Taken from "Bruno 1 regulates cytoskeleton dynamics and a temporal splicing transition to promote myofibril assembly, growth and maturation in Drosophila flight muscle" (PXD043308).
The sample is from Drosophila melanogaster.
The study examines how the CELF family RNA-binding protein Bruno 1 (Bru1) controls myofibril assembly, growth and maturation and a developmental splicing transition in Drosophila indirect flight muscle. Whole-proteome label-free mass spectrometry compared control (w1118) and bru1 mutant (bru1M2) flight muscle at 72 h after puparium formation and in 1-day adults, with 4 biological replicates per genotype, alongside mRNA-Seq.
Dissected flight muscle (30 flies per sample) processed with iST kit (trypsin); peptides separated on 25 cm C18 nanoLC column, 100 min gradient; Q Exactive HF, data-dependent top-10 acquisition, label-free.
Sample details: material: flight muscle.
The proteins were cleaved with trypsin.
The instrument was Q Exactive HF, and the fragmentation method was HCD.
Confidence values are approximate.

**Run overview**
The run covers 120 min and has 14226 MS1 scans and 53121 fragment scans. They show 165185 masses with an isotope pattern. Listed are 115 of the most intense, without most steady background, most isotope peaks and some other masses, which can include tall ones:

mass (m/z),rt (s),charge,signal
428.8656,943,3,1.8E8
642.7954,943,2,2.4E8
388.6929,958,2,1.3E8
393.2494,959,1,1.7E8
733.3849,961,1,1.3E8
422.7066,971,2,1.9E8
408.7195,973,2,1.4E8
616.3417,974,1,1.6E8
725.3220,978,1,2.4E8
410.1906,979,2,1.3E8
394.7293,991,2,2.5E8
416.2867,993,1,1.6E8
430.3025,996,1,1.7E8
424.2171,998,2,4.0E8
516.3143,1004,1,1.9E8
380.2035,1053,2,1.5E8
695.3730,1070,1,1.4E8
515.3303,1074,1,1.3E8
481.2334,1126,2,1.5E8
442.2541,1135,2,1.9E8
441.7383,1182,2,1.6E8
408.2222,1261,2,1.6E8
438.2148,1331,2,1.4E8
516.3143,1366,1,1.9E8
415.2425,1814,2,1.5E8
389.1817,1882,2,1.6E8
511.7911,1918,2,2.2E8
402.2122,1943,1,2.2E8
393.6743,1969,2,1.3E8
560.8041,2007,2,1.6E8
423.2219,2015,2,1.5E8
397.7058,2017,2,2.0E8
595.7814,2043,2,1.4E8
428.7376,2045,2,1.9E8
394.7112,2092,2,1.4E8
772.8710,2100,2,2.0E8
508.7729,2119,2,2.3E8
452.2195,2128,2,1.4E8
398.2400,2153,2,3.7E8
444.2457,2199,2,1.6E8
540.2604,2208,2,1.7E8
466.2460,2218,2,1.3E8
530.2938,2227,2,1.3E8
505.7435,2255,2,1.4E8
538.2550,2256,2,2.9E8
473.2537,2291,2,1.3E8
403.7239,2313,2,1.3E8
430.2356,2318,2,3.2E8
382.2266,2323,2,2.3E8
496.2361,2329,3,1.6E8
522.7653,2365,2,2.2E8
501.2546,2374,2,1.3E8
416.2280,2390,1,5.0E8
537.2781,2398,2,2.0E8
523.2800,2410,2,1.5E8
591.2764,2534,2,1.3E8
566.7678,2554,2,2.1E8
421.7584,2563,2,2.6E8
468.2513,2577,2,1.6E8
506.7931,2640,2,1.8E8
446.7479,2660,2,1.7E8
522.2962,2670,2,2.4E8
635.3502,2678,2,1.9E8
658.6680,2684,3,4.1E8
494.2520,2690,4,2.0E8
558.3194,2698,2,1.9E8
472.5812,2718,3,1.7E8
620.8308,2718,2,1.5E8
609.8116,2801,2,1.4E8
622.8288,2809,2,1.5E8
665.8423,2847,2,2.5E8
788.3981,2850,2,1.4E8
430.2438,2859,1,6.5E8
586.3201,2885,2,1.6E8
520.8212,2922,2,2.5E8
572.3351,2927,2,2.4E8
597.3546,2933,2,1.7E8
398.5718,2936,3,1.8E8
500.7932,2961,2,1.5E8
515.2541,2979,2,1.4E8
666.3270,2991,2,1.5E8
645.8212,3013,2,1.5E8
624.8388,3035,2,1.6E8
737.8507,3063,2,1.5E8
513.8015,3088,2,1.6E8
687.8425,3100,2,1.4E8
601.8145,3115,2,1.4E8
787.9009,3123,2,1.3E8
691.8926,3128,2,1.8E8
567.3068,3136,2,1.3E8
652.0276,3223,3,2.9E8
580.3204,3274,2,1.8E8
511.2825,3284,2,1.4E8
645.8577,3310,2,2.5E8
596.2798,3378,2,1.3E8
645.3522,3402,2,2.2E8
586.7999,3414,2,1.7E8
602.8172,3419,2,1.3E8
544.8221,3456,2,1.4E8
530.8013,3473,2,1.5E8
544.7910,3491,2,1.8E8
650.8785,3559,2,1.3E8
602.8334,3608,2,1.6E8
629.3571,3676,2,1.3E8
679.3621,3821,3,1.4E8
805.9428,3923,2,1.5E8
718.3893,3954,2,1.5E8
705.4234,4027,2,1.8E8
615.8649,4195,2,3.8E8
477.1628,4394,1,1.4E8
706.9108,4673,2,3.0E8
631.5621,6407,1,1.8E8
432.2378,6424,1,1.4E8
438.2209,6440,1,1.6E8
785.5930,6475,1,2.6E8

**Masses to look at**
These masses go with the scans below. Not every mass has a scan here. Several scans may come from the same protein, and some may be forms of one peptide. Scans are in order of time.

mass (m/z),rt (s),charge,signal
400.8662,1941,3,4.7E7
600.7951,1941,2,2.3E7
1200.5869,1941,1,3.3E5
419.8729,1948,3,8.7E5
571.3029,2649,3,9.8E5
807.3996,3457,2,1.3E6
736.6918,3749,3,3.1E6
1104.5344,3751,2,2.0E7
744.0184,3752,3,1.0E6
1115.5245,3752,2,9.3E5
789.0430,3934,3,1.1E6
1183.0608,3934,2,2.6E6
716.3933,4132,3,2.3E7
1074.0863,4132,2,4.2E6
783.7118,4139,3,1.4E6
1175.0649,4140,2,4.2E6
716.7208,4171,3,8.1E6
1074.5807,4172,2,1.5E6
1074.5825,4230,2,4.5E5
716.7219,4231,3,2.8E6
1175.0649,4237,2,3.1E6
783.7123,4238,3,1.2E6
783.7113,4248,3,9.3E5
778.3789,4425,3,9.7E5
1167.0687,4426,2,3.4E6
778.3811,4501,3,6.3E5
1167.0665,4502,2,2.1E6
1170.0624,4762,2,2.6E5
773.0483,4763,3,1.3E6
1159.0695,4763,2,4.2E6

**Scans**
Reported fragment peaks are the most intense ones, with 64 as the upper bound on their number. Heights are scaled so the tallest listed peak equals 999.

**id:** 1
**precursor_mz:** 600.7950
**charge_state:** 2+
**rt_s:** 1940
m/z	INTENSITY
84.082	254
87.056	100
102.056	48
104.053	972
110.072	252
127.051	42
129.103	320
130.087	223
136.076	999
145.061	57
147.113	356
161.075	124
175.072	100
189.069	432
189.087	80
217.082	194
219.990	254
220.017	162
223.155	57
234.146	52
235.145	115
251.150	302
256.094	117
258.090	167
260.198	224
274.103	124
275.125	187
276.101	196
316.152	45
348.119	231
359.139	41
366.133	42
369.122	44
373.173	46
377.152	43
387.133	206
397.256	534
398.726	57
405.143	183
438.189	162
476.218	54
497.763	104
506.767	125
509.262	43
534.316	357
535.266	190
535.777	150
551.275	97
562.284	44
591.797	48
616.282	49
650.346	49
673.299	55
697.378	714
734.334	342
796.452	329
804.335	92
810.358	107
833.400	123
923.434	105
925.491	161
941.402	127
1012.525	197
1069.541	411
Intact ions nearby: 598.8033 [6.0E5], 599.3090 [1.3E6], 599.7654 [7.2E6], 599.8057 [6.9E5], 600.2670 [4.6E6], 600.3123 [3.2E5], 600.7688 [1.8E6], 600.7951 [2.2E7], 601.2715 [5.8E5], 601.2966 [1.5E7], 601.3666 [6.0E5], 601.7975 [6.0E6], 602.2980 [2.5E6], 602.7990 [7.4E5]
Explained peaks: 147.113 = y(1), 260.198 = y(2), 397.256 = y(3), 534.316 = y(4), 697.378 = y(5), 796.452 = y(6), 398.726 = y(6)++, 925.491 = y(7), 1012.525 = y(8), 506.767 = y(8)++, 1069.541 = y(9), 535.266 = y(9)++, 189.069 = b(2), 276.101 = b(3), 405.143 = b(4), 804.335 = b(7), 941.402 = b(8), 129.103 = y(1)-H2O, 130.087 = y(1)-NH3, 497.763 = y(8)-H2O++, 258.090 = b(3)-H2O, 387.133 = b(4)-H2O, 161.075 = a(2), 377.152 = a(4), 591.797 = precursor-H2O++, 127.051 = int GS-H2O, 145.061 = int GS, 189.087 = int SE-CO, 217.082 = int SE, 223.155 = int HL-CO, 251.150 = int HL, 256.094 = int GSE-H2O, 274.103 = int GSE, 275.125 = int HH, 316.152 = int SEV, 373.173 = int GSEV, 438.189 = int YHH, 551.275 = int YHHL, 84.082 = imm K-NH3, 102.056 = imm E, 104.053 = imm M, 110.072 = imm H, 136.076 = imm Y
Proposed sequence: MGSEVYHHLK (confidence 0.99)

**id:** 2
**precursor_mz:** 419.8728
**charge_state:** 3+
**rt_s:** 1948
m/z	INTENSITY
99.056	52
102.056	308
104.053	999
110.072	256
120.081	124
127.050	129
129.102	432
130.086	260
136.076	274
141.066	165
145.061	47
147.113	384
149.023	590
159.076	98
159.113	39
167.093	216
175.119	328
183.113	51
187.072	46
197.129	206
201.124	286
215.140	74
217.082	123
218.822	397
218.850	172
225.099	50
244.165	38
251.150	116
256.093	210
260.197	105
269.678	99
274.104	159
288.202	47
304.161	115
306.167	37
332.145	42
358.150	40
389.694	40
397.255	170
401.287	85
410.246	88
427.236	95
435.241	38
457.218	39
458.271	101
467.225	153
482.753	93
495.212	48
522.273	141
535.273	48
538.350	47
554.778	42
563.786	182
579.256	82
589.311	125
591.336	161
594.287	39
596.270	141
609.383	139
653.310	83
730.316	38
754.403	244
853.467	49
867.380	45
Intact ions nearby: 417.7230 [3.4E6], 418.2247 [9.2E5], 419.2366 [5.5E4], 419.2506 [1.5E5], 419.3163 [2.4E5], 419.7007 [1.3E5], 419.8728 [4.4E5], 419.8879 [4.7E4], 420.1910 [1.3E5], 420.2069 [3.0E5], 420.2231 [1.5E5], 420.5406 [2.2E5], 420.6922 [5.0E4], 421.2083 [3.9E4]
Relative to scan 1, this peptide measures about 57.02 Da heavier. Recurring here: that scan's y(1), y(2) and y(3). Shifted by that mass, divided by the ion's charge: scan 1's y(4) to 591.336, y(5) to 754.403, y(6) to 853.467, y(6)++ to 427.236, y(8)++ to 535.273.
Explained peaks: 147.113 = y(1), 260.197 = y(2), 397.255 = y(3), 591.336 = y(4), 754.403 = y(5), 853.467 = y(6), 427.236 = y(6)++, 535.273 = y(8)++, 563.786 = y(9)++, 129.102 = y(1)-H2O, 130.086 = y(1)-NH3, 482.753 = y(7)-H2O++, 554.778 = y(9)-H2O++, 256.093 = int GSE-H2O, 274.104 = int GSE, 457.218 = int VYH(cam), 495.212 = int YH(cam)H, 102.056 = imm E, 104.053 = imm M, 110.072 = imm H, 136.076 = imm Y
Proposed sequence: MGSEVYH(cam)HLK (confidence 0.75); other (confidence 0.25)

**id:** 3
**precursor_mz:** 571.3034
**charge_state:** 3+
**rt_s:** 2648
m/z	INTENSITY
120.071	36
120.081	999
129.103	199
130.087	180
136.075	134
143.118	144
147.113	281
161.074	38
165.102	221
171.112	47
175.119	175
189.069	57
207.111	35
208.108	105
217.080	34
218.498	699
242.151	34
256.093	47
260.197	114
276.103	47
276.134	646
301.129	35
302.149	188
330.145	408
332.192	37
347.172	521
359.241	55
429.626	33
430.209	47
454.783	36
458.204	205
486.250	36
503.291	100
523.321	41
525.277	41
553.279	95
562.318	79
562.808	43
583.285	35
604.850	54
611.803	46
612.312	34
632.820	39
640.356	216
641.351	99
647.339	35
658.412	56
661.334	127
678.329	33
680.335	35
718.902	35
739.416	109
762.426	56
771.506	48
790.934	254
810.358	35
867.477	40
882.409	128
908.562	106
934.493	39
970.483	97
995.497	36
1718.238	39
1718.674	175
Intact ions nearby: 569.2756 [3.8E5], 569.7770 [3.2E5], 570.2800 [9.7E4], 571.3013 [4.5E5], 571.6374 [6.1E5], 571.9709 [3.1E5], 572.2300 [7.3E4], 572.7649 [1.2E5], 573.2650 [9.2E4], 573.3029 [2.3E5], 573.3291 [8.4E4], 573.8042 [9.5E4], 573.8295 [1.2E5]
Against scan 1, the neutral mass is about 511.31 Da heavier. Recurring here: scan 1's b(2), b(3), y(1) and y(2). Shifted by that mass, divided by the ion's charge: scan 1's y(3) to 908.562 (y(7) here), y(8)++ to 762.426 (y(12)++ here), y(9)++ to 790.934 (y(13)++ here).
Explained peaks: 147.113 = y(1), 260.197 = y(2), 658.412 = y(5), 771.506 = y(6), 908.562 = y(7), 454.783 = y(7)++, 523.321 = y(8)++, 604.850 = y(9)++, 718.902 = y(11)++, 762.426 = y(12)++, 790.934 = y(13)++, 189.069 = b(2), 276.103 = b(3), 129.103 = y(1)-H2O, 130.087 = y(1)-NH3, 161.074 = a(2), 136.075 = imm Y
Proposed sequence: MGSEVYHHLK(cam)NVIK (confidence 0.70); other (confidence 0.30)

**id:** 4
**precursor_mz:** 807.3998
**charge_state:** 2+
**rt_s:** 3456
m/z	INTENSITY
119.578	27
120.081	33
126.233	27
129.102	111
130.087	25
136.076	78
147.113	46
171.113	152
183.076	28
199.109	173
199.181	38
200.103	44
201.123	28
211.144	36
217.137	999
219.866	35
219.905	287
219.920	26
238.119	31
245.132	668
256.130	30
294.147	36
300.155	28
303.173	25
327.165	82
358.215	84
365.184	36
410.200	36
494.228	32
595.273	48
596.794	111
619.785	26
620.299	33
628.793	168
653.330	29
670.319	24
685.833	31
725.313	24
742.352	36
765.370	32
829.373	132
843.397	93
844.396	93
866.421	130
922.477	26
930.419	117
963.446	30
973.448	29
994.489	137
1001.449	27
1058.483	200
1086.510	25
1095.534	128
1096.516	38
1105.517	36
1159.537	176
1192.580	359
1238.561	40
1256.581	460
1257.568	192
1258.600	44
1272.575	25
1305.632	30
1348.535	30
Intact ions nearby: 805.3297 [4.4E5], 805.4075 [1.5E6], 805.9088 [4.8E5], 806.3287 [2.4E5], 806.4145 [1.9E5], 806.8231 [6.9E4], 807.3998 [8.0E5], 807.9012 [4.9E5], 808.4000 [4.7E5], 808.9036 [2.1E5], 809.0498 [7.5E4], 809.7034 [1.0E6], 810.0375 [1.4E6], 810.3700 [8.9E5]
Explained peaks: 147.113 = y(1), 294.147 = y(2), 365.184 = y(3), 494.228 = y(4), 595.273 = y(5), 742.352 = y(6), 829.373 = y(7), 930.419 = y(8), 1001.449 = y(9), 1058.483 = y(10), 1159.537 = y(11), 1256.581 = y(12), 628.793 = y(12)++, 245.132 = b(2), 358.215 = b(3), 129.102 = y(1)-H2O, 130.087 = y(1)-NH3, 725.313 = y(6)-NH3, 866.421 = y(8)-CH4SO, 994.489 = y(10)-CH4SO, 1095.534 = y(11)-CH4SO, 1192.580 = y(12)-CH4SO, 1238.561 = y(12)-H2O, 596.794 = y(12)-CH4SO++, 619.785 = y(12)-H2O++, 217.137 = a(2), 171.113 = int PT-CO, 199.109 = int PT, 211.144 = int LP, 238.119 = int PTG-H2O, 256.130 = int PTG, 327.165 = int PTGA, 120.081 = imm F
Proposed sequence: MILPTGATSFTEAM(ox)K (confidence 0.99)

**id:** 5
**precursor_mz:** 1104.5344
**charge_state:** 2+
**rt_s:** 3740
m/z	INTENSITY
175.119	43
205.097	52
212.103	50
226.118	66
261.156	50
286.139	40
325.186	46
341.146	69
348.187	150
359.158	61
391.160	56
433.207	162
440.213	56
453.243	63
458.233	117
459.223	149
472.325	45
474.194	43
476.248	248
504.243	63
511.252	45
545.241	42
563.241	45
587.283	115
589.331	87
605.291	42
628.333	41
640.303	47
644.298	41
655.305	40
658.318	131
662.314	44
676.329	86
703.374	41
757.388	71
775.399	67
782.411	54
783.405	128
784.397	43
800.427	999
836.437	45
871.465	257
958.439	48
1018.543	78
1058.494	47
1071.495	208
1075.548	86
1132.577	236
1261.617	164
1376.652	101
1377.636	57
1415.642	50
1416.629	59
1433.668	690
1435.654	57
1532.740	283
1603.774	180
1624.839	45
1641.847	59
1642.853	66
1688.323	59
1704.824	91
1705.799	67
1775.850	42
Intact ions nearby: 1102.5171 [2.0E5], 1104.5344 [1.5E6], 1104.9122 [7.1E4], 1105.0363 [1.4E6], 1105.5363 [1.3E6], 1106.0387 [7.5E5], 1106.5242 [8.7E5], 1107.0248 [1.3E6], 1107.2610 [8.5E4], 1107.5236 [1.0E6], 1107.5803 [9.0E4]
Explained peaks: 261.156 = y(2), 348.187 = y(3), 476.248 = y(4), 589.331 = y(5), 703.374 = y(6), 800.427 = y(7), 871.465 = y(8), 1018.543 = y(9), 1075.548 = y(10), 1132.577 = y(11), 1261.617 = y(12), 1376.652 = y(13), 1433.668 = y(14), 1532.740 = y(15), 1603.774 = y(16), 1704.824 = y(17), 1775.850 = y(18), 205.097 = b(2), 433.207 = b(4), 504.243 = b(5), 605.291 = b(6), 676.329 = b(7), 775.399 = b(8), 458.233 = y(4)-H2O, 459.223 = y(4)-NH3, 782.411 = y(7)-H2O, 783.405 = y(7)-NH3, 1415.642 = y(14)-H2O, 1416.629 = y(14)-NH3, 587.283 = b(6)-H2O, 658.318 = b(7)-H2O, 757.388 = b(8)-H2O, 212.103 = int PN, 286.139 = int GLD, 325.186 = int PNI, 359.158 = int DATA, 391.160 = int EGGF, 453.243 = int PNIQ
Proposed sequence: FGLDATAVGDEGGFAPNIQSNK (confidence 0.99)

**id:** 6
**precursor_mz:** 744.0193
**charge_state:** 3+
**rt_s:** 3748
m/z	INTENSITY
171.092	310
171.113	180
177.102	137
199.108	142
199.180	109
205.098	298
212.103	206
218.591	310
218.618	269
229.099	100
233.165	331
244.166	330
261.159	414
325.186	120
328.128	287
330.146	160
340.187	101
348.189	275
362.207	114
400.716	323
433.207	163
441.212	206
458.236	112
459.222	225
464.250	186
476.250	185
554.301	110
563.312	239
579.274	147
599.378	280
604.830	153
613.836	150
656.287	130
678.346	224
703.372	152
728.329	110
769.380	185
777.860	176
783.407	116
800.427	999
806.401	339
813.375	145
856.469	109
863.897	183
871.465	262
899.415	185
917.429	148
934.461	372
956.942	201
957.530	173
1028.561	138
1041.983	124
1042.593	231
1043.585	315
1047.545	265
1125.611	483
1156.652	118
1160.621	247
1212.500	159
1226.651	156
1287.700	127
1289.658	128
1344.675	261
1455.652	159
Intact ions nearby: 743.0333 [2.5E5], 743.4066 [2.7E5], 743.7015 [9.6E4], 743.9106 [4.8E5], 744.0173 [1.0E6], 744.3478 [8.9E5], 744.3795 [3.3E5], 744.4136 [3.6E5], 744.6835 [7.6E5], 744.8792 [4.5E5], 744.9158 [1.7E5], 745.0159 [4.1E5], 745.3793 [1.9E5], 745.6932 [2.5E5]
Against scan 5, the neutral mass is about 21.98 Da heavier. Recurring here: scan 5's b(2), b(4), y(2), y(3), y(4), y(6), y(7) and y(8). Moved by the same mass: scan 5's y(14) to 1455.652.
Explained peaks: 261.159 = y(2), 348.189 = y(3), 476.250 = y(4), 703.372 = y(6), 800.427 = y(7), 400.716 = y(7)++, 871.465 = y(8), 1455.652 = y(14), 728.329 = y(14)++, 777.860 = y(15)++, 813.375 = y(16)++, 863.897 = y(17)++, 899.415 = y(18)++, 956.942 = y(19)++, 1041.983 = y(21)++, 205.098 = b(2), 433.207 = b(4), 1212.500 = b(13), 458.236 = y(4)-H2O, 459.222 = y(4)-NH3, 783.407 = y(7)-NH3, 177.102 = a(2), 325.186 = int PNI
Proposed sequence: FGLDATAVGDEGGFAPNIQSNK with a sodium ion in place of a proton (+21.982 Da) (unlocalised) (confidence 0.90)

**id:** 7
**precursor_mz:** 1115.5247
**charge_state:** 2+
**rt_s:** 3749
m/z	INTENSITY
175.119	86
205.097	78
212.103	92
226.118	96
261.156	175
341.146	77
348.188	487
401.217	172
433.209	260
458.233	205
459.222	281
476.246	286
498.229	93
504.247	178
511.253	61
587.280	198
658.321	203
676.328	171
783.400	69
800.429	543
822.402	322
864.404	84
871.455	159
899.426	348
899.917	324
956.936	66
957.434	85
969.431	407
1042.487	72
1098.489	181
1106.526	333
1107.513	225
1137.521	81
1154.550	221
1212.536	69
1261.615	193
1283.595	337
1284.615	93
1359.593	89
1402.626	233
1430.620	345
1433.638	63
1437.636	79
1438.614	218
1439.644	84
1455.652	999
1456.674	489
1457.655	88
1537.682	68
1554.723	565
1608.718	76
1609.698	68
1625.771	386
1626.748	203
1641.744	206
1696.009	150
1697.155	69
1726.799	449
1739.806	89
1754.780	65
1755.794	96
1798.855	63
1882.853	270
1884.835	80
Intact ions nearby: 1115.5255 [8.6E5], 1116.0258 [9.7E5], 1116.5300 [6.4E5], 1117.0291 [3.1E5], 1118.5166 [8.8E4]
The same neutral mass as scan 6, in a different charge state and at about the same time. A modification may sit on another residue here, which would move the fragments between the two sites. Recurring here: that scan's y(2), y(3), y(4), y(7), y(8), y(14), y(18)++ and y(19)++.
Explained peaks: 261.156 = y(2), 348.188 = y(3), 476.246 = y(4), 800.429 = y(7), 871.455 = y(8), 1261.615 = y(12), 1455.652 = y(14), 1554.723 = y(15), 1625.771 = y(16), 1726.799 = y(17), 899.426 = y(18)++, 956.936 = y(19)++, 205.097 = b(2), 433.209 = b(4), 504.247 = b(5), 676.328 = b(7), 969.431 = b(10), 1098.489 = b(11), 1212.536 = b(13), 1359.593 = b(14), 1430.620 = b(15), 1641.744 = b(17), 1754.780 = b(18), 1882.853 = b(19), 458.233 = y(4)-H2O, 459.222 = y(4)-NH3, 783.400 = y(7)-NH3, 1437.636 = y(14)-H2O, 1438.614 = y(14)-NH3, 1537.682 = y(15)-NH3, 1608.718 = y(16)-NH3, 587.280 = b(6)-H2O, 658.321 = b(7)-H2O, 1402.626 = a(15), 1106.526 = precursor-H2O++, 212.103 = int PN, 957.434 = y(19)++ isotope, 1755.794 = b(18) isotope
Proposed sequence: FGLDATAVGDEGGFAPNIQSNK + a sodium ion in place of a proton (+21.982 Da) (site open) (confidence 0.90)

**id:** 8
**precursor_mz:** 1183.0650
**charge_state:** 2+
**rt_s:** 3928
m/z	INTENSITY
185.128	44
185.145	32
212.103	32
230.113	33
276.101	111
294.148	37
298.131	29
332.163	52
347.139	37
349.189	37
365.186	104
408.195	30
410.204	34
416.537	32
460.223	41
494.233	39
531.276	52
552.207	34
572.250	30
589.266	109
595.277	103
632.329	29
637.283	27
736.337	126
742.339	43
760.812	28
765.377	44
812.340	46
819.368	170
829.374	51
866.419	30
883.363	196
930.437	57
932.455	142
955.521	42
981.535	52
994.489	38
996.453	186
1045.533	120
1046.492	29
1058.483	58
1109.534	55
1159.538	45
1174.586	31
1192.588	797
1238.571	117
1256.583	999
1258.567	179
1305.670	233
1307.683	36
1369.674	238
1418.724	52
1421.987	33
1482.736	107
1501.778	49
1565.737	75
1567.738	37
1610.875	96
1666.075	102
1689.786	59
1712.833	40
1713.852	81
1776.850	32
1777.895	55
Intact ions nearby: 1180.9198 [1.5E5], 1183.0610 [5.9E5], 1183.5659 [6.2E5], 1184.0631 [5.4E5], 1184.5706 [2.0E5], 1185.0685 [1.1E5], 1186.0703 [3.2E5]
Relative to scan 4, the neutral mass is about 751.33 Da heavier. Recurring here: scan 4's y(4), y(5), y(6), y(7), y(8), y(10), y(11) and y(12). Moved by the same mass: scan 4's b(2) to 996.453 (b(8) here), b(3) to 1109.534 (b(9) here).
Explained peaks: 294.148 = y(2), 365.186 = y(3), 494.233 = y(4), 595.277 = y(5), 742.339 = y(6), 829.374 = y(7), 930.437 = y(8), 1058.483 = y(10), 1159.538 = y(11), 1256.583 = y(12), 1369.674 = y(13), 1482.736 = y(14), 185.128 = b(2), 883.363 = b(7), 996.453 = b(8), 1109.534 = b(9), 531.276 = y(5)-CH4SO, 765.377 = y(7)-CH4SO, 812.340 = y(7)-NH3, 994.489 = y(10)-CH4SO, 1192.588 = y(12)-CH4SO, 1238.571 = y(12)-H2O, 1305.670 = y(13)-CH4SO, 212.103 = int TGA-H2O, 230.113 = int TGA
Proposed sequence: LAMQEFM(diox)ILPTGATSFTEAM(ox)K (confidence 0.60); LAM(diox)QEFMILPTGATSFTEAM(ox)K (confidence 0.30)
The peaks do not settle the modification site.

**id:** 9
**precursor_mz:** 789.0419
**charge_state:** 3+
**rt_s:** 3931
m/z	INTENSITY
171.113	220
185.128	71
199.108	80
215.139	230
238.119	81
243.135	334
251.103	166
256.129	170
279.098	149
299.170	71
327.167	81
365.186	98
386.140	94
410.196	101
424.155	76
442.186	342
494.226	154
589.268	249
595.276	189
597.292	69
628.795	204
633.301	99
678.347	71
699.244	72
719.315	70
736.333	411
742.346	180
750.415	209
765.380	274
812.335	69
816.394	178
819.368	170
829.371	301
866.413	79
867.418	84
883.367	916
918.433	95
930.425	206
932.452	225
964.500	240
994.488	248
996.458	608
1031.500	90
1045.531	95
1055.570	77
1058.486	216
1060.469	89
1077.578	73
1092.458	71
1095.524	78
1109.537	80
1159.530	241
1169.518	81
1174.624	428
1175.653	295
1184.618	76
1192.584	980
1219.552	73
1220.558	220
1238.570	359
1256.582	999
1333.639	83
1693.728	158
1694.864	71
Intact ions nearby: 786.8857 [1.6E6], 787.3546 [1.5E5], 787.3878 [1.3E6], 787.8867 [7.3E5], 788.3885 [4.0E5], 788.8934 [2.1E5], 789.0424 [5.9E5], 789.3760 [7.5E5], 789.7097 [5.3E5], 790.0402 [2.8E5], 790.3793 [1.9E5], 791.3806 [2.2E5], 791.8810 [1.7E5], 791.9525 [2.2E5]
Against scan 4, the neutral mass is about 751.32 Da heavier. The peaks in common include that scan's y(5), y(6), y(7), y(8), y(10), y(11), y(12) and y(12)++. Shifted by that mass: that scan's b(2) to 996.458 (b(8) here), b(3) to 1109.537 (b(9) here).
Explained peaks: 365.186 = y(3), 494.226 = y(4), 595.276 = y(5), 742.346 = y(6), 829.371 = y(7), 930.425 = y(8), 1058.486 = y(10), 1159.530 = y(11), 1256.582 = y(12), 628.795 = y(12)++, 185.128 = b(2), 883.367 = b(7), 996.458 = b(8), 1109.537 = b(9), 678.347 = y(6)-CH4SO, 765.380 = y(7)-CH4SO, 994.488 = y(10)-CH4SO, 1192.584 = y(12)-CH4SO, 1238.570 = y(12)-H2O, 238.119 = int PTG-H2O, 256.129 = int PTG, 327.167 = int PTGA
Proposed sequence: LAMQEFM(diox)ILPTGATSFTEAM(ox)K (confidence 0.60); LAM(diox)QEFMILPTGATSFTEAM(ox)K (confidence 0.30)
The peaks do not settle the modification site.

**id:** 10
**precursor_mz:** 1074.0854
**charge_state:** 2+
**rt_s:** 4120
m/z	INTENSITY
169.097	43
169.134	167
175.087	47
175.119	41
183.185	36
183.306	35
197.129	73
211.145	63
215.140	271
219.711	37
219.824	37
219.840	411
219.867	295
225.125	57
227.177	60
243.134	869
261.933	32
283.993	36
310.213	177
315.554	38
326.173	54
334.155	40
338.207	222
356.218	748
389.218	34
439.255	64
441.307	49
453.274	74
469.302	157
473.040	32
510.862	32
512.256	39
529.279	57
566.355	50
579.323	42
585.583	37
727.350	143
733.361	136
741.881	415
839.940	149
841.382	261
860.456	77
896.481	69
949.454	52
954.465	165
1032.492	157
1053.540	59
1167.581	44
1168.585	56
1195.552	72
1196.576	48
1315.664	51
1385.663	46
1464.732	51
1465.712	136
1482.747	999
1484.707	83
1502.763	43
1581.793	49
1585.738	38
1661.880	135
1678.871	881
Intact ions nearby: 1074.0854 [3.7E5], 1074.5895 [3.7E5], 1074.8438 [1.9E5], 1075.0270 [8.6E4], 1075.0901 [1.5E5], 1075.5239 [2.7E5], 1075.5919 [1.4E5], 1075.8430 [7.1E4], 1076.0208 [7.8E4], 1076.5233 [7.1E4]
Explained peaks: 389.218 = y(4), 727.350 = y(8), 841.382 = y(9), 954.465 = y(10), 1053.540 = y(11), 1167.581 = y(12), 1482.747 = y(15), 741.881 = y(15)++, 1581.793 = y(16), 1678.871 = y(17), 839.940 = y(17)++, 896.481 = y(18)++, 243.134 = b(2), 356.218 = b(3), 469.302 = b(4), 566.355 = b(5), 1464.732 = y(15)-H2O, 1465.712 = y(15)-NH3, 733.361 = y(15)-NH3++, 225.125 = b(2)-H2O, 338.207 = b(3)-H2O, 215.140 = a(2), 441.307 = a(4), 169.097 = int PA, 169.134 = int PV-CO, 197.129 = int PV, 211.145 = int LP, 227.177 = int II, 310.213 = int LPV, 529.279 = int PAFNV, 1168.585 = y(12) isotope
Proposed sequence: EIILPVPAFNVINGGSHAGNK (confidence 0.99)

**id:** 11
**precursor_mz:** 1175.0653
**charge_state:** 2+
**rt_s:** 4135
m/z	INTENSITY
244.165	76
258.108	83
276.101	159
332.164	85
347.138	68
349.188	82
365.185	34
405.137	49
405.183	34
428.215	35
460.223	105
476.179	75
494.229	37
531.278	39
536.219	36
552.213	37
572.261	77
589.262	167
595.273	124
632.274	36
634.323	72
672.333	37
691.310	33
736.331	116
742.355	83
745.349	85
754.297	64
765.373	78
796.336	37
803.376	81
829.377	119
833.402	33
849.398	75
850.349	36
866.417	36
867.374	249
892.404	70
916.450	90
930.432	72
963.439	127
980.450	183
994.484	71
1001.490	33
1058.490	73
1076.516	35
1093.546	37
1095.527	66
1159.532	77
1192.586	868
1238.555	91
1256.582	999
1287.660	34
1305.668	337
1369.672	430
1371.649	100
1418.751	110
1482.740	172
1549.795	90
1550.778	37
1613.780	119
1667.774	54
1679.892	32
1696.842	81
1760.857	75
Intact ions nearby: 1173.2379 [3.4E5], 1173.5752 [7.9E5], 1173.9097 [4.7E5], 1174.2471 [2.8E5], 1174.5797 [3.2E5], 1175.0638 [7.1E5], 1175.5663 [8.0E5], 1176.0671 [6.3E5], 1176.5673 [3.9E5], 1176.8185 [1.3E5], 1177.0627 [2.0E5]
Relative to scan 4, this peptide measures about 735.33 Da heavier. The peaks in common include that scan's y(4), y(5), y(6), y(7), y(8), y(10), y(11) and y(12). Shifted by that mass: scan 4's b(2) to 980.450 (b(8) here), b(3) to 1093.546 (b(9) here).
Explained peaks: 365.185 = y(3), 494.229 = y(4), 595.273 = y(5), 742.355 = y(6), 829.377 = y(7), 930.432 = y(8), 1058.490 = y(10), 1159.532 = y(11), 1256.582 = y(12), 1369.672 = y(13), 1482.740 = y(14), 1613.780 = y(15), 1760.857 = y(16), 332.164 = b(3), 460.223 = b(4), 589.262 = b(5), 736.331 = b(6), 867.374 = b(7), 980.450 = b(8), 1093.546 = b(9), 531.278 = y(5)-CH4SO, 765.373 = y(7)-CH4SO, 994.484 = y(10)-CH4SO, 1095.527 = y(11)-CH4SO, 1192.586 = y(12)-CH4SO, 1238.555 = y(12)-H2O, 1305.668 = y(13)-CH4SO, 1418.751 = y(14)-CH4SO, 1549.795 = y(15)-CH4SO, 672.333 = b(6)-CH4SO, 803.376 = b(7)-CH4SO, 850.349 = b(7)-NH3, 963.439 = b(8)-NH3, 1076.516 = b(9)-NH3, 258.108 = int QE, 276.101 = int M(ox)Q, 347.138 = int AM(ox)Q, 428.215 = int PTGAT, 476.179 = int AM(ox)QE, 536.219 = int QEFM, 552.213 = int M(ox)QEF
Proposed sequence: LAM(ox)QEFMILPTGATSFTEAM(ox)K (confidence 0.99)

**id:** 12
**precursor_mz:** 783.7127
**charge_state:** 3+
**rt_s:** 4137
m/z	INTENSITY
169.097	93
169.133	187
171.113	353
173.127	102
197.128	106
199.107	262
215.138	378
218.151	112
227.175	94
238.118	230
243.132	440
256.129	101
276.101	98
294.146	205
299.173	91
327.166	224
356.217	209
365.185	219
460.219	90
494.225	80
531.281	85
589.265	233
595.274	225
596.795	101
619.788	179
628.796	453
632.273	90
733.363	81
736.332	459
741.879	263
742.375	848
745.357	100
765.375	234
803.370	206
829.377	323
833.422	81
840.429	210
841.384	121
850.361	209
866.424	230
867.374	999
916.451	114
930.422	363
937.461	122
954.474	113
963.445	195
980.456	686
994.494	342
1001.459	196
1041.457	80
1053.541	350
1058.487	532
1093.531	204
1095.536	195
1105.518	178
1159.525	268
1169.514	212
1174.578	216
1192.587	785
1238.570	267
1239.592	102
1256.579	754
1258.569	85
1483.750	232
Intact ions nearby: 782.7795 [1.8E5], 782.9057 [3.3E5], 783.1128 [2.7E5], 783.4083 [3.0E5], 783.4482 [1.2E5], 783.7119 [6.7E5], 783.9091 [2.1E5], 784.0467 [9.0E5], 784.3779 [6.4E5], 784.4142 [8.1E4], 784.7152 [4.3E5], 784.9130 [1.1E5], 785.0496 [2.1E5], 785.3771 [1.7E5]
The same neutral mass as scan 11, at another charge and at about the same time. The peaks in common include that scan's y(3), y(4), y(5), y(7), y(8), y(10), y(11) and y(12).
Explained peaks: 294.146 = y(2), 365.185 = y(3), 494.225 = y(4), 595.274 = y(5), 829.377 = y(7), 930.422 = y(8), 1001.459 = y(9), 1058.487 = y(10), 1159.525 = y(11), 1256.579 = y(12), 628.796 = y(12)++, 741.879 = y(14)++, 460.219 = b(4), 589.265 = b(5), 736.332 = b(6), 867.374 = b(7), 980.456 = b(8), 1093.531 = b(9), 765.375 = y(7)-CH4SO, 866.424 = y(8)-CH4SO, 937.461 = y(9)-CH4SO, 1041.457 = y(10)-NH3, 1095.536 = y(11)-CH4SO, 1192.587 = y(12)-CH4SO, 1238.570 = y(12)-H2O, 596.795 = y(12)-CH4SO++, 619.788 = y(12)-H2O++, 733.363 = y(14)-NH3++, 803.370 = b(7)-CH4SO, 171.113 = int PT-CO, 199.107 = int PT, 227.175 = int IL, 238.118 = int PTG-H2O, 256.129 = int PTG, 276.101 = int M(ox)Q, 327.166 = int PTGA
Proposed sequence: LAM(ox)QEFMILPTGATSFTEAM(ox)K (confidence 0.99)

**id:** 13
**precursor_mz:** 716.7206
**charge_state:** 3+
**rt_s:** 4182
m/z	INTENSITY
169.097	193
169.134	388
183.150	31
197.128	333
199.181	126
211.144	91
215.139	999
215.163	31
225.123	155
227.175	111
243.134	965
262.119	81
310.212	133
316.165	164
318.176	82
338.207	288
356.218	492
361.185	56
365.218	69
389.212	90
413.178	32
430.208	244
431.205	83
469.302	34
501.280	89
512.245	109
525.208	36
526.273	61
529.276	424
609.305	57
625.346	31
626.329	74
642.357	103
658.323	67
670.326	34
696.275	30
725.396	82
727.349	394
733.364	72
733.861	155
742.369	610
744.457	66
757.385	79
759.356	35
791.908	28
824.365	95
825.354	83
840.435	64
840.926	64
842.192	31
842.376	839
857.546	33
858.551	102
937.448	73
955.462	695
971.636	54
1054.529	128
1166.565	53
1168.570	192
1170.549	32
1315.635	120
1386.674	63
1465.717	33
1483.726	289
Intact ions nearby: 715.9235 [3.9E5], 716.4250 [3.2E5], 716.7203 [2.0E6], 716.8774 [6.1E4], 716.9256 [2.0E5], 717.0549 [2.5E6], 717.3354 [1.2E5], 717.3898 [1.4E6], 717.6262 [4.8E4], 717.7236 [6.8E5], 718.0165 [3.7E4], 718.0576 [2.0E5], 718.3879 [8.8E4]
Compared with scan 10, this peptide measures about 0.98 Da heavier. Shared peaks include scan 10's b(2), b(3), b(4), y(4) and y(8). Moved by the same mass: scan 10's y(9) to 842.376, y(10) to 955.462, y(11) to 1054.529, y(12) to 1168.570, y(15) to 1483.726.
Explained peaks: 318.176 = y(3), 389.212 = y(4), 526.273 = y(5), 670.326 = y(7), 727.349 = y(8), 842.376 = y(9), 955.462 = y(10), 1054.529 = y(11), 1168.570 = y(12), 1315.635 = y(13), 658.323 = y(13)++, 1386.674 = y(14), 1483.726 = y(15), 742.369 = y(15)++, 791.908 = y(16)++, 840.435 = y(17)++, 243.134 = b(2), 356.218 = b(3), 469.302 = b(4), 824.365 = y(9)-H2O, 825.354 = y(9)-NH3, 413.178 = y(9)-NH3++, 937.448 = y(10)-H2O, 1465.717 = y(15)-H2O, 733.364 = y(15)-H2O++, 733.861 = y(15)-NH3++, 225.123 = b(2)-H2O, 338.207 = b(3)-H2O, 215.139 = a(2), 169.097 = int PA, 169.134 = int PV-CO, 183.150 = int LP-CO, 197.128 = int PV, 199.181 = int II-CO, 211.144 = int LP, 227.175 = int II, 262.119 = int FN, 310.212 = int LPV, 316.165 = int PAF, 361.185 = int FNV, 365.218 = int PVPA, 430.208 = int PAFN, 529.276 = int PAFNV, 626.329 = int PVPAFN, 642.357 = int PAFNVI
Proposed sequence: EIILPVPAFNVIN(deam)GGSHAGNK (confidence 0.99)

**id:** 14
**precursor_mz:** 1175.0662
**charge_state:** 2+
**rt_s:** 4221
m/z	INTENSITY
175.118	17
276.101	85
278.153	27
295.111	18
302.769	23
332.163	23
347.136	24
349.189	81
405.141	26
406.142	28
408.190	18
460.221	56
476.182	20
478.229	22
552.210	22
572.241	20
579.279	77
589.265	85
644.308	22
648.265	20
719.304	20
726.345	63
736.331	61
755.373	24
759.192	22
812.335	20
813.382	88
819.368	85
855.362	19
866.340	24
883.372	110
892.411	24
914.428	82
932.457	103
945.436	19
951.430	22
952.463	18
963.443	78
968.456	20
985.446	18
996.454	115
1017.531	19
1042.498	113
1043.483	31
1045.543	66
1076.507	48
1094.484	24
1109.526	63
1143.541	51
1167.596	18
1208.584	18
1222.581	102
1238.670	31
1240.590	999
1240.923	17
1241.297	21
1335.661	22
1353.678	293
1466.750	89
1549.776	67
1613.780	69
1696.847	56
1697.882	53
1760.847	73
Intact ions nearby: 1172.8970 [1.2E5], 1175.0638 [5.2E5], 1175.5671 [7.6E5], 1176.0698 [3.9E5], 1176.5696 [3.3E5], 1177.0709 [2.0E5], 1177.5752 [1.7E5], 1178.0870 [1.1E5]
Same neutral mass as scan 12, at another charge. A modification may sit on another residue here, which would move the fragments between the two sites. The peaks in common include that scan's b(4), b(5) and b(6).
Explained peaks: 278.153 = y(2), 349.189 = y(3), 478.229 = y(4), 579.279 = y(5), 726.345 = y(6), 813.382 = y(7), 914.428 = y(8), 1042.498 = y(10), 1143.541 = y(11), 1240.590 = y(12), 1353.678 = y(13), 1466.750 = y(14), 1613.780 = y(15), 1760.847 = y(16), 945.436 = y(17)++, 332.163 = b(3), 460.221 = b(4), 589.265 = b(5), 736.331 = b(6), 883.372 = b(7), 996.454 = b(8), 1109.526 = b(9), 968.456 = y(9)-NH3, 1222.581 = y(12)-H2O, 1335.661 = y(13)-H2O, 1696.847 = y(16)-CH4SO, 572.241 = b(5)-NH3, 719.304 = b(6)-NH3, 819.368 = b(7)-CH4SO, 866.340 = b(7)-NH3, 932.457 = b(8)-CH4SO, 1045.543 = b(9)-CH4SO, 276.101 = int M(ox)Q, 295.111 = int FM(ox), 347.136 = int AM(ox)Q, 405.141 = int M(ox)QE, 476.182 = int AM(ox)QE, 552.210 = int M(ox)QEF
Proposed sequence: LAM(ox)QEFM(ox)ILPTGATSFTEAMK (confidence 0.99)

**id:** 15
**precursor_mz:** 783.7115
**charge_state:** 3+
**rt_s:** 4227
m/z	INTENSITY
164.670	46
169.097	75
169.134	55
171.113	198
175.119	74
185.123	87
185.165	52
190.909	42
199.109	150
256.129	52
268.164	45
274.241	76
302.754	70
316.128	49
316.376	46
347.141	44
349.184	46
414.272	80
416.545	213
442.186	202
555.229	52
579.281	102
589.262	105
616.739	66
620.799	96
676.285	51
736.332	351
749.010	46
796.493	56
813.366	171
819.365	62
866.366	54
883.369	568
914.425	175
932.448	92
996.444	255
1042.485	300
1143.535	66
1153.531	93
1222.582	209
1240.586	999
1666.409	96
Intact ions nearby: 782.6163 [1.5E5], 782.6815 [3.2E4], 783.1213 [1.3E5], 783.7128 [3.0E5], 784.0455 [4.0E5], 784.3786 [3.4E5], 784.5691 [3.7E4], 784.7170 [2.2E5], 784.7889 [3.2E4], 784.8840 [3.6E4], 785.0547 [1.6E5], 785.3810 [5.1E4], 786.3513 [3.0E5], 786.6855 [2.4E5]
Same neutral mass as scan 14, at another charge and at about the same time. Recurring here: that scan's b(8), y(3), y(5), y(7), y(8), y(10), y(11) and y(12).
Explained peaks: 349.184 = y(3), 579.281 = y(5), 813.366 = y(7), 914.425 = y(8), 1042.485 = y(10), 1143.535 = y(11), 1240.586 = y(12), 620.799 = y(12)++, 589.262 = b(5), 736.332 = b(6), 883.369 = b(7), 996.444 = b(8), 1222.582 = y(12)-H2O, 268.164 = b(3)-CH4SO, 819.365 = b(7)-CH4SO, 932.448 = b(8)-CH4SO, 171.113 = int PT-CO, 199.109 = int PT, 256.129 = int PTG, 347.141 = int AM(ox)Q
Proposed sequence: LAM(ox)QEFM(ox)ILPTGATSFTEAMK (confidence 0.99)

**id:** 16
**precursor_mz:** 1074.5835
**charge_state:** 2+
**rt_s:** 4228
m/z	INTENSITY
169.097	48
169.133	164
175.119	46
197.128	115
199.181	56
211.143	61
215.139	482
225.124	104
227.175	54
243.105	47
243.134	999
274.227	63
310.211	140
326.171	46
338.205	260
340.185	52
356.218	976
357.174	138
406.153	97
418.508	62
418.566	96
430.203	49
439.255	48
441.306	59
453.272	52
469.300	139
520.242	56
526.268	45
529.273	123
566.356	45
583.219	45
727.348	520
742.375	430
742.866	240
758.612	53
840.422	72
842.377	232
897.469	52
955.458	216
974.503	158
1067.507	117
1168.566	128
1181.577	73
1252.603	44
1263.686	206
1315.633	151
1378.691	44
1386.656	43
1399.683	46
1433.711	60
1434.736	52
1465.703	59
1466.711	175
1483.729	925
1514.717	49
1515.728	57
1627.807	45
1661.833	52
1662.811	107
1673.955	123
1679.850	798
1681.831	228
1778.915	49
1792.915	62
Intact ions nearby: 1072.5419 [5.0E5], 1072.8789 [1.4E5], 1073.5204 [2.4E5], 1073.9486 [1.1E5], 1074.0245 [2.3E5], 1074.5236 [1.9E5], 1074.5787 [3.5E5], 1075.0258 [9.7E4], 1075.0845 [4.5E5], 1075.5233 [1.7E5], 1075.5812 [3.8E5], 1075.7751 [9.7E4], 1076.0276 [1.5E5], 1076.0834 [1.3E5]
Same neutral mass as scan 13, at another charge. Recurring here: that scan's y(9), y(10), y(12), y(13), y(14), y(15), y(15)++ and y(17)++.
Explained peaks: 526.268 = y(5), 727.348 = y(8), 842.377 = y(9), 955.458 = y(10), 1168.566 = y(12), 1315.633 = y(13), 1386.656 = y(14), 1483.729 = y(15), 742.375 = y(15)++, 1679.850 = y(17), 840.422 = y(17)++, 1792.915 = y(18), 243.134 = b(2), 356.218 = b(3), 469.300 = b(4), 566.356 = b(5), 1465.703 = y(15)-H2O, 1466.711 = y(15)-NH3, 1661.833 = y(17)-H2O, 1662.811 = y(17)-NH3, 225.124 = b(2)-H2O, 338.205 = b(3)-H2O, 215.139 = a(2), 441.306 = a(4), 169.097 = int PA, 169.133 = int PV-CO, 197.128 = int PV, 199.181 = int II-CO, 211.143 = int LP, 227.175 = int II, 310.211 = int LPV, 529.273 = int PAFNV
Proposed sequence: EIILPVPAFNVIN(deam)GGSHAGNK (confidence 0.99)

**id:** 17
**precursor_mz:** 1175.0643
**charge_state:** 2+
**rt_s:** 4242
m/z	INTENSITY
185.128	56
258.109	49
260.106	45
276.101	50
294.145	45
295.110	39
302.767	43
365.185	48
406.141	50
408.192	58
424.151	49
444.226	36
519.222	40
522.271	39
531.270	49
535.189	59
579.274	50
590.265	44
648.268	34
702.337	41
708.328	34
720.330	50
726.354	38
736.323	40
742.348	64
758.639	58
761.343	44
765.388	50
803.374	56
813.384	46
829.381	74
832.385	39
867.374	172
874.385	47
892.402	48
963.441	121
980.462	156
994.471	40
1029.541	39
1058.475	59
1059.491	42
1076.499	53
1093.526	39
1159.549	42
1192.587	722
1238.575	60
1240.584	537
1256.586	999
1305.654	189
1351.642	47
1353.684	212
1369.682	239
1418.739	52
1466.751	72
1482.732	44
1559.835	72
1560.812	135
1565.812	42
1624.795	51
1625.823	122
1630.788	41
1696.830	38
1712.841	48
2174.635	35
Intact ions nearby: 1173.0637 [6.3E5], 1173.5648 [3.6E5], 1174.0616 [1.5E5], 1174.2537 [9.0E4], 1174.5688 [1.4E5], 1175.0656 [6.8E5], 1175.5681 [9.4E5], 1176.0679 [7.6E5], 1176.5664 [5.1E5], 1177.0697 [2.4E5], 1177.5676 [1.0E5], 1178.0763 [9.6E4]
The same precursor as scan 11, but 2 min later. A modification may sit on another residue here, which would move the fragments between the two sites. Recurring here: scan 11's y(3), y(6), y(7), y(10), y(11), y(12), y(13) and y(14).
Explained peaks: 294.145 = y(2), 365.185 = y(3), 742.348 = y(6), 829.381 = y(7), 1058.475 = y(10), 1159.549 = y(11), 1256.586 = y(12), 1369.682 = y(13), 1482.732 = y(14), 185.128 = b(2), 444.226 = b(4), 720.330 = b(6), 867.374 = b(7), 980.462 = b(8), 1093.526 = b(9), 1192.587 = y(12)-CH4SO, 1238.575 = y(12)-H2O, 1351.642 = y(13)-H2O, 702.337 = b(6)-H2O, 803.374 = b(7)-CH4SO, 963.441 = b(8)-NH3, 1029.541 = b(9)-CH4SO, 1076.499 = b(9)-NH3, 406.141 = int EFM(ox)-H2O, 408.192 = int FM(ox)I, 424.151 = int EFM(ox)
Proposed sequence: LAMQEFM(ox)ILPTGATSFTEAM(ox)K (confidence 0.98)

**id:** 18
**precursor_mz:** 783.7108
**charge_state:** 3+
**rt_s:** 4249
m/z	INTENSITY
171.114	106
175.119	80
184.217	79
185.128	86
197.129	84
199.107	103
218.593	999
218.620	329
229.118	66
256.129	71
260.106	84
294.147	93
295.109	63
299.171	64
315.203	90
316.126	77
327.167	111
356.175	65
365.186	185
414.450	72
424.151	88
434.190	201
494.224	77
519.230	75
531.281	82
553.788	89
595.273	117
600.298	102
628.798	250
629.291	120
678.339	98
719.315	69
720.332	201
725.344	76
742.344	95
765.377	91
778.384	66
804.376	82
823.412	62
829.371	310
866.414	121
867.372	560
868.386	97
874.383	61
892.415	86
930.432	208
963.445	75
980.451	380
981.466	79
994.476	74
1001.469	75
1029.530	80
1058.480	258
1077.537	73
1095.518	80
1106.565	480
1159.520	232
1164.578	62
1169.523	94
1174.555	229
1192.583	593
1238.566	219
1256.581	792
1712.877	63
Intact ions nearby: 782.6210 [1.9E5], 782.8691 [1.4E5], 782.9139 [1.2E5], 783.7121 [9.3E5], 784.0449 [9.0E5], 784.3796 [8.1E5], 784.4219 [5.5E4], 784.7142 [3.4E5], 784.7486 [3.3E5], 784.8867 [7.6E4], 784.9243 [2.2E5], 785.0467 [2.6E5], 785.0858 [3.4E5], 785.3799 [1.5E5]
Same neutral mass as scan 17, in a different charge state and at about the same time. The peaks in common include that scan's b(7), b(8), y(2), y(3), y(6), y(7), y(10) and y(12).
Explained peaks: 294.147 = y(2), 365.186 = y(3), 494.224 = y(4), 595.273 = y(5), 742.344 = y(6), 829.371 = y(7), 930.432 = y(8), 1001.469 = y(9), 1058.480 = y(10), 1159.520 = y(11), 1256.581 = y(12), 628.798 = y(12)++, 185.128 = b(2), 720.332 = b(6), 867.372 = b(7), 980.451 = b(8), 765.377 = y(7)-CH4SO, 994.476 = y(10)-CH4SO, 1192.583 = y(12)-CH4SO, 1238.566 = y(12)-H2O, 963.445 = b(8)-NH3, 171.114 = int PT-CO, 199.107 = int PT, 256.129 = int PTG, 260.106 = int MQ, 295.109 = int FM(ox), 327.167 = int PTGA, 424.151 = int EFM(ox)
Proposed sequence: LAMQEFM(ox)ILPTGATSFTEAM(ox)K (confidence 0.90); LAM(ox)QEFMILPTGATSFTEAM(ox)K (confidence 0.05)
The peaks do not settle the modification site.

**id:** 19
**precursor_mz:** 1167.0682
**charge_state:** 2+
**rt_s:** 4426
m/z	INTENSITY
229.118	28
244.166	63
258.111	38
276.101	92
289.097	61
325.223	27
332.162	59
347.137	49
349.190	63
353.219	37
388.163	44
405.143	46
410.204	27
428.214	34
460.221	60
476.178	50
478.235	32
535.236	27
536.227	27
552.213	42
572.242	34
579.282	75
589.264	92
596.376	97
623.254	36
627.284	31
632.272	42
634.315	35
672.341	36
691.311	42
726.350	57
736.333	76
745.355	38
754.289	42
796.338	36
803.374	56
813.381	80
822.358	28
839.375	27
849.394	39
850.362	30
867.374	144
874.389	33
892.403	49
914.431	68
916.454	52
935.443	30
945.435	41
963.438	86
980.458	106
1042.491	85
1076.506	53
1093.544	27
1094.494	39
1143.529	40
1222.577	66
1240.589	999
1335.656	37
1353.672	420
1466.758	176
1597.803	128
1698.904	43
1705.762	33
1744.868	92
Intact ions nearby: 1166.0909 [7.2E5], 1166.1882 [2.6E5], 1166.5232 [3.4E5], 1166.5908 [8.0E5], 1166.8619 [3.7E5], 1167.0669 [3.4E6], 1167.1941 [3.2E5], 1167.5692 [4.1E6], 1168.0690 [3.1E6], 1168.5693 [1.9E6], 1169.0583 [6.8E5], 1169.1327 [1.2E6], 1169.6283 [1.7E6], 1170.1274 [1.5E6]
Against scan 18, the neutral mass is about 15.99 Da lighter. Shared peaks include scan 18's b(7) and b(8). Shifted by that mass: that scan's y(3) to 349.190, y(4) to 478.235, y(5) to 579.282, y(6) to 726.350, y(7) to 813.381.
Explained peaks: 349.190 = y(3), 478.235 = y(4), 579.282 = y(5), 726.350 = y(6), 813.381 = y(7), 914.431 = y(8), 1042.491 = y(10), 1143.529 = y(11), 1240.589 = y(12), 1353.672 = y(13), 1466.758 = y(14), 1597.803 = y(15), 1744.868 = y(16), 332.162 = b(3), 460.221 = b(4), 589.264 = b(5), 736.333 = b(6), 867.374 = b(7), 980.458 = b(8), 1093.544 = b(9), 1222.577 = y(12)-H2O, 1335.656 = y(13)-H2O, 572.242 = b(5)-NH3, 803.374 = b(7)-CH4SO, 963.438 = b(8)-NH3, 1076.506 = b(9)-NH3, 839.375 = a(7), 258.111 = int QE, 276.101 = int M(ox)Q, 347.137 = int AM(ox)Q, 405.143 = int M(ox)QE, 428.214 = int PTGAT, 476.178 = int AM(ox)QE, 552.213 = int M(ox)QEF
Proposed sequence: LAM(ox)QEFMILPTGATSFTEAMK (confidence 0.99)

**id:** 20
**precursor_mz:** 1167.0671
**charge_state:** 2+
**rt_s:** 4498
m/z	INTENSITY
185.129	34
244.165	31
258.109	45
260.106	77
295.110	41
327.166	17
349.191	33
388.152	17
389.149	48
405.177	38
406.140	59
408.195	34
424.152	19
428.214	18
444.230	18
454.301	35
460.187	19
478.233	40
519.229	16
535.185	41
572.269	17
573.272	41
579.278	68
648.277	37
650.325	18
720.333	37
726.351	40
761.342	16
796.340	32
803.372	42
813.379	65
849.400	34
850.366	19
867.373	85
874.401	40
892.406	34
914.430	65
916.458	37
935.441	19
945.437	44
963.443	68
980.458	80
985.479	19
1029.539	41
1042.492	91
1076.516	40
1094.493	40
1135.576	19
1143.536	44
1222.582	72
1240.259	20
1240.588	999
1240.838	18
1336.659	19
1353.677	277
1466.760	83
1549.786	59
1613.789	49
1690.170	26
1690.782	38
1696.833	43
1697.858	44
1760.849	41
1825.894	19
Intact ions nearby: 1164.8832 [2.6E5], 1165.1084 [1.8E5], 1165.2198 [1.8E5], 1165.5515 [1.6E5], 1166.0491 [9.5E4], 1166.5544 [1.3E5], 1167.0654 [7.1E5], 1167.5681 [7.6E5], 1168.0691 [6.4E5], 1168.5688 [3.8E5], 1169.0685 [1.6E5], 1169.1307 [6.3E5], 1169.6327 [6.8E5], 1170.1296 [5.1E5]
The same precursor as scan 19. A modification may sit on another residue here, which would move the fragments between the two sites. The peaks in common include scan 19's y(6), y(7), y(8), y(10), y(11), y(12), y(13) and y(14).
Explained peaks: 349.191 = y(3), 478.233 = y(4), 579.278 = y(5), 726.351 = y(6), 813.379 = y(7), 914.430 = y(8), 985.479 = y(9), 1042.492 = y(10), 1143.536 = y(11), 572.269 = y(11)++, 1240.588 = y(12), 1353.677 = y(13), 1466.760 = y(14), 1613.789 = y(15), 1760.849 = y(16), 185.129 = b(2), 444.230 = b(4), 573.272 = b(5), 720.333 = b(6), 867.373 = b(7), 980.458 = b(8), 1222.582 = y(12)-H2O, 1336.659 = y(13)-NH3, 1549.786 = y(15)-CH4SO, 1825.894 = y(17)-CH4SO, 803.372 = b(7)-CH4SO, 916.458 = b(8)-CH4SO, 963.443 = b(8)-NH3, 1029.539 = b(9)-CH4SO, 1076.516 = b(9)-NH3, 258.109 = int QE, 260.106 = int MQ, 295.110 = int FM(ox), 327.166 = int PTGA, 389.149 = int MQE, 405.177 = int QEF, 406.140 = int EFM(ox)-H2O, 408.195 = int FM(ox)I, 424.152 = int EFM(ox), 428.214 = int PTGAT, 460.187 = int AMQE
Proposed sequence: LAMQEFM(ox)ILPTGATSFTEAMK (confidence 0.99)

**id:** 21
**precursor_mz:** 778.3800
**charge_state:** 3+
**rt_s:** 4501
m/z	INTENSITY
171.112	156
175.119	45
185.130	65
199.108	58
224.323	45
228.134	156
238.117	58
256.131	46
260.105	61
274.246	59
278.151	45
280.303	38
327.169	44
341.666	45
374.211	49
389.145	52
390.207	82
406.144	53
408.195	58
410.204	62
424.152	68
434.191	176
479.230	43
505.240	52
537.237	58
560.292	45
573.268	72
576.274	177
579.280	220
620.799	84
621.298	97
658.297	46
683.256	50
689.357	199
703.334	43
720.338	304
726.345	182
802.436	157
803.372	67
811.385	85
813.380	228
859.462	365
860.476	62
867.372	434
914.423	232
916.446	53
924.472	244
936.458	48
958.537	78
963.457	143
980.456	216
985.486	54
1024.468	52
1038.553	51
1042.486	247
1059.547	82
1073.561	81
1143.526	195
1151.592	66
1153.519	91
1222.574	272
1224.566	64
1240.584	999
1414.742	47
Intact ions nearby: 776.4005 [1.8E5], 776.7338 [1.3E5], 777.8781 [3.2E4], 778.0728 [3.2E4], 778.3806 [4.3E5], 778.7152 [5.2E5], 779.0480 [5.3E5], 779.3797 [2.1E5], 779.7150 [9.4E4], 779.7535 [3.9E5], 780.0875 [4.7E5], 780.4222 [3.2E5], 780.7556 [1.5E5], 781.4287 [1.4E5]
The same neutral mass as scan 20, at another charge and at about the same time. Shared peaks include scan 20's b(8), y(5), y(6), y(7), y(8), y(10), y(11) and y(12).
Explained peaks: 278.151 = y(2), 579.280 = y(5), 726.345 = y(6), 813.380 = y(7), 914.423 = y(8), 1042.486 = y(10), 1143.526 = y(11), 1240.584 = y(12), 620.799 = y(12)++, 185.130 = b(2), 573.268 = b(5), 720.338 = b(6), 867.372 = b(7), 980.456 = b(8), 1024.468 = y(10)-H2O, 1222.574 = y(12)-H2O, 803.372 = b(7)-CH4SO, 171.112 = int PT-CO, 199.108 = int PT, 238.117 = int PTG-H2O, 256.131 = int PTG, 260.105 = int MQ, 327.169 = int PTGA, 374.211 = int M(ox)IL, 389.145 = int MQE, 406.144 = int EFM(ox)-H2O, 408.195 = int FM(ox)I, 424.152 = int EFM(ox), 537.237 = int EFM(ox)I, 621.298 = y(12)++ isotope
Proposed sequence: LAMQEFM(ox)ILPTGATSFTEAMK (confidence 0.99)

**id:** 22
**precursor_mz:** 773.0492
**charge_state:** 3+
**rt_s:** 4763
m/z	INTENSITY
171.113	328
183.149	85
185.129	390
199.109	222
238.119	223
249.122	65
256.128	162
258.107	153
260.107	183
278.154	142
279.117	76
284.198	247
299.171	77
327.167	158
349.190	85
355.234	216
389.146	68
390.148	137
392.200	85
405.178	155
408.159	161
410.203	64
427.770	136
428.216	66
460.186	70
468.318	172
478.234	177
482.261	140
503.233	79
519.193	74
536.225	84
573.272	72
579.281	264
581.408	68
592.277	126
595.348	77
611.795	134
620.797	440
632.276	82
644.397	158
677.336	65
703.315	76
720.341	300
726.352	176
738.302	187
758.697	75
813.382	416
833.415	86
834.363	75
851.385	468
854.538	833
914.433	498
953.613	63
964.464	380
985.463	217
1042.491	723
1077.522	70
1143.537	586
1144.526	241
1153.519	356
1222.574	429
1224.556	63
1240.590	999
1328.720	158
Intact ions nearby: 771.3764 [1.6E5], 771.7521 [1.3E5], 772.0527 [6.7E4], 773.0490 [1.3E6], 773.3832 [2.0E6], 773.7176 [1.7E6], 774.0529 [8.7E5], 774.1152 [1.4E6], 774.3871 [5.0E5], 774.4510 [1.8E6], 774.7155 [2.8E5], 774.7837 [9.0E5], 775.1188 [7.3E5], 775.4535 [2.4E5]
Against scan 21, the neutral mass is about 15.99 Da lighter. Shared peaks include scan 21's y(5), y(6), y(7), y(8), y(10), y(11), y(12) and y(12)++. Moved by the same mass: scan 21's b(7) to 851.385, b(8) to 964.464.
Explained peaks: 278.154 = y(2), 349.190 = y(3), 478.234 = y(4), 579.281 = y(5), 726.352 = y(6), 813.382 = y(7), 914.433 = y(8), 985.463 = y(9), 1042.491 = y(10), 1143.537 = y(11), 1240.590 = y(12), 620.797 = y(12)++, 677.336 = y(13)++, 185.129 = b(2), 573.272 = b(5), 720.341 = b(6), 851.385 = b(7), 964.464 = b(8), 1222.574 = y(12)-H2O, 611.795 = y(12)-H2O++, 703.315 = b(6)-NH3, 834.363 = b(7)-NH3, 171.113 = int PT-CO, 199.109 = int PT, 238.119 = int PTG-H2O, 249.122 = int FT, 256.128 = int PTG, 258.107 = int QE, 260.107 = int MQ, 279.117 = int FM, 327.167 = int PTGA, 390.148 = int EFM-H2O, 392.200 = int FMI, 405.178 = int QEF, 408.159 = int EFM, 428.216 = int PTGAT, 460.186 = int AMQE
Proposed sequence: LAMQEFMILPTGATSFTEAMK (confidence 0.99)

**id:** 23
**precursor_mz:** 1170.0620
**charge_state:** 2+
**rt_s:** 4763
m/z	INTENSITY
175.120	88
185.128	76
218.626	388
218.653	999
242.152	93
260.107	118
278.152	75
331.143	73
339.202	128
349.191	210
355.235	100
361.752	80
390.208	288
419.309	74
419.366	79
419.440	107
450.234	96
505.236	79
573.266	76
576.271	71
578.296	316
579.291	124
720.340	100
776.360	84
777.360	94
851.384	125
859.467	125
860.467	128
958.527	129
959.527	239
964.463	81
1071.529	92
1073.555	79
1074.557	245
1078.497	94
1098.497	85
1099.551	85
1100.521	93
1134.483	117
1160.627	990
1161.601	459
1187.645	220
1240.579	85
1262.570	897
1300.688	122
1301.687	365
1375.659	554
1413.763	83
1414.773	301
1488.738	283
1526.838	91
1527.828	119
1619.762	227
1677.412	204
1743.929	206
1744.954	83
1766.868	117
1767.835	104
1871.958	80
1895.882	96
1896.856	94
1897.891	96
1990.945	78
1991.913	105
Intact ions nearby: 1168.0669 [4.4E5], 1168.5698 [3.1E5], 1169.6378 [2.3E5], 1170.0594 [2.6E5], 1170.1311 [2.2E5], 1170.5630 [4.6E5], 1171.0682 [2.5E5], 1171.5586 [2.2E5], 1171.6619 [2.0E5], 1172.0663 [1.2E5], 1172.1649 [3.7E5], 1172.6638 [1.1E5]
Explained peaks: 278.152 = y(2), 349.191 = y(3), 1262.570 = y(12), 1375.659 = y(13), 1488.738 = y(14), 1619.762 = y(15), 1766.868 = y(16), 1895.882 = y(17), 185.128 = b(2), 573.266 = b(5), 720.340 = b(6), 851.384 = b(7), 964.463 = b(8), 1990.945 = b(18), 331.143 = int AMQ
Proposed sequence: LAMQEFMILPTGATSFTEAMK plus a sodium ion in place of a proton (+21.982 Da), site not determined (confidence 0.40); other (confidence 0.60)

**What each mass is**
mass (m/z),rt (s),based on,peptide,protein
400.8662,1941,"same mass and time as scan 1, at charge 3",MGSEVYHHLK,Eno
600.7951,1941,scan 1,MGSEVYHHLK,Eno
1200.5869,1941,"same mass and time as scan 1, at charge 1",MGSEVYHHLK,Eno
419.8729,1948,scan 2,MGSEVYH(cam)HLK (uncertain),"Eno, if the peptide is right"
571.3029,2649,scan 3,MGSEVYHHLK(cam)NVIK (uncertain),"Eno, if the peptide is right"
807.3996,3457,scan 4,MILPTGATSFTEAM(ox)K,Eno
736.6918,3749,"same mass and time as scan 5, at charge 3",FGLDATAVGDEGGFAPNIQSNK,Eno
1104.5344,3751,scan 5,FGLDATAVGDEGGFAPNIQSNK,Eno
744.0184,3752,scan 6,"FGLDATAVGDEGGFAPNIQSNK plus a sodium ion in place of a proton (+21.982 Da), site not determined",Eno
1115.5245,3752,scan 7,"FGLDATAVGDEGGFAPNIQSNK, carrying a sodium ion in place of a proton (+21.982 Da) at an undetermined site",Eno
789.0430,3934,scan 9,LAMQEFM(diox)ILPTGATSFTEAM(ox)K (site uncertain),Eno
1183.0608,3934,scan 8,LAMQEFM(diox)ILPTGATSFTEAM(ox)K (site uncertain),Eno
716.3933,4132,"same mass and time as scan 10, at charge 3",EIILPVPAFNVINGGSHAGNK,Eno
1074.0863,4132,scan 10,EIILPVPAFNVINGGSHAGNK,Eno
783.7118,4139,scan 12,LAM(ox)QEFMILPTGATSFTEAM(ox)K,Eno
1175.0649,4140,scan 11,LAM(ox)QEFMILPTGATSFTEAM(ox)K,Eno
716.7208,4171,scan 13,EIILPVPAFNVIN(deam)GGSHAGNK,Eno
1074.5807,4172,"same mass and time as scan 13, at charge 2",EIILPVPAFNVIN(deam)GGSHAGNK,Eno
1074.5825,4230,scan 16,EIILPVPAFNVIN(deam)GGSHAGNK,Eno
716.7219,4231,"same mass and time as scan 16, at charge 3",EIILPVPAFNVIN(deam)GGSHAGNK,Eno
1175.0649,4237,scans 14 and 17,LAM(ox)QEFM(ox)ILPTGATSFTEAMK,Eno
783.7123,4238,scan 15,LAM(ox)QEFM(ox)ILPTGATSFTEAMK,Eno
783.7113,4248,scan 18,LAMQEFM(ox)ILPTGATSFTEAM(ox)K (site uncertain),Eno
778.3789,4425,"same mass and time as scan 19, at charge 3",LAM(ox)QEFMILPTGATSFTEAMK,Eno
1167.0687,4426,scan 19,LAM(ox)QEFMILPTGATSFTEAMK,Eno
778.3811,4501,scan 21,LAMQEFM(ox)ILPTGATSFTEAMK,Eno
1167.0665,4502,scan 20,LAMQEFM(ox)ILPTGATSFTEAMK,Eno
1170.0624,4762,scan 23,LAMQEFMILPTGATSFTEAMK with a sodium ion in place of a proton (+21.982 Da); the site is not settled (only a guess),"Eno, if the peptide is right"
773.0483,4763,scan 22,LAMQEFMILPTGATSFTEAMK,Eno
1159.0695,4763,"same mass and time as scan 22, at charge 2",LAMQEFMILPTGATSFTEAMK,Eno

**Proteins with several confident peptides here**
- Scans 1, 4, 5, 6, 7, 8, 9, 10, 11, 12, 13, 14, 15, 16, 17, 18, 19, 20, 21 and 22: 5 peptides of Enolase (Eno, P15007). These scans cover residues 209-260 and 267-288 of its 500 residues. Scans 2, 3 and 23 may belong here too.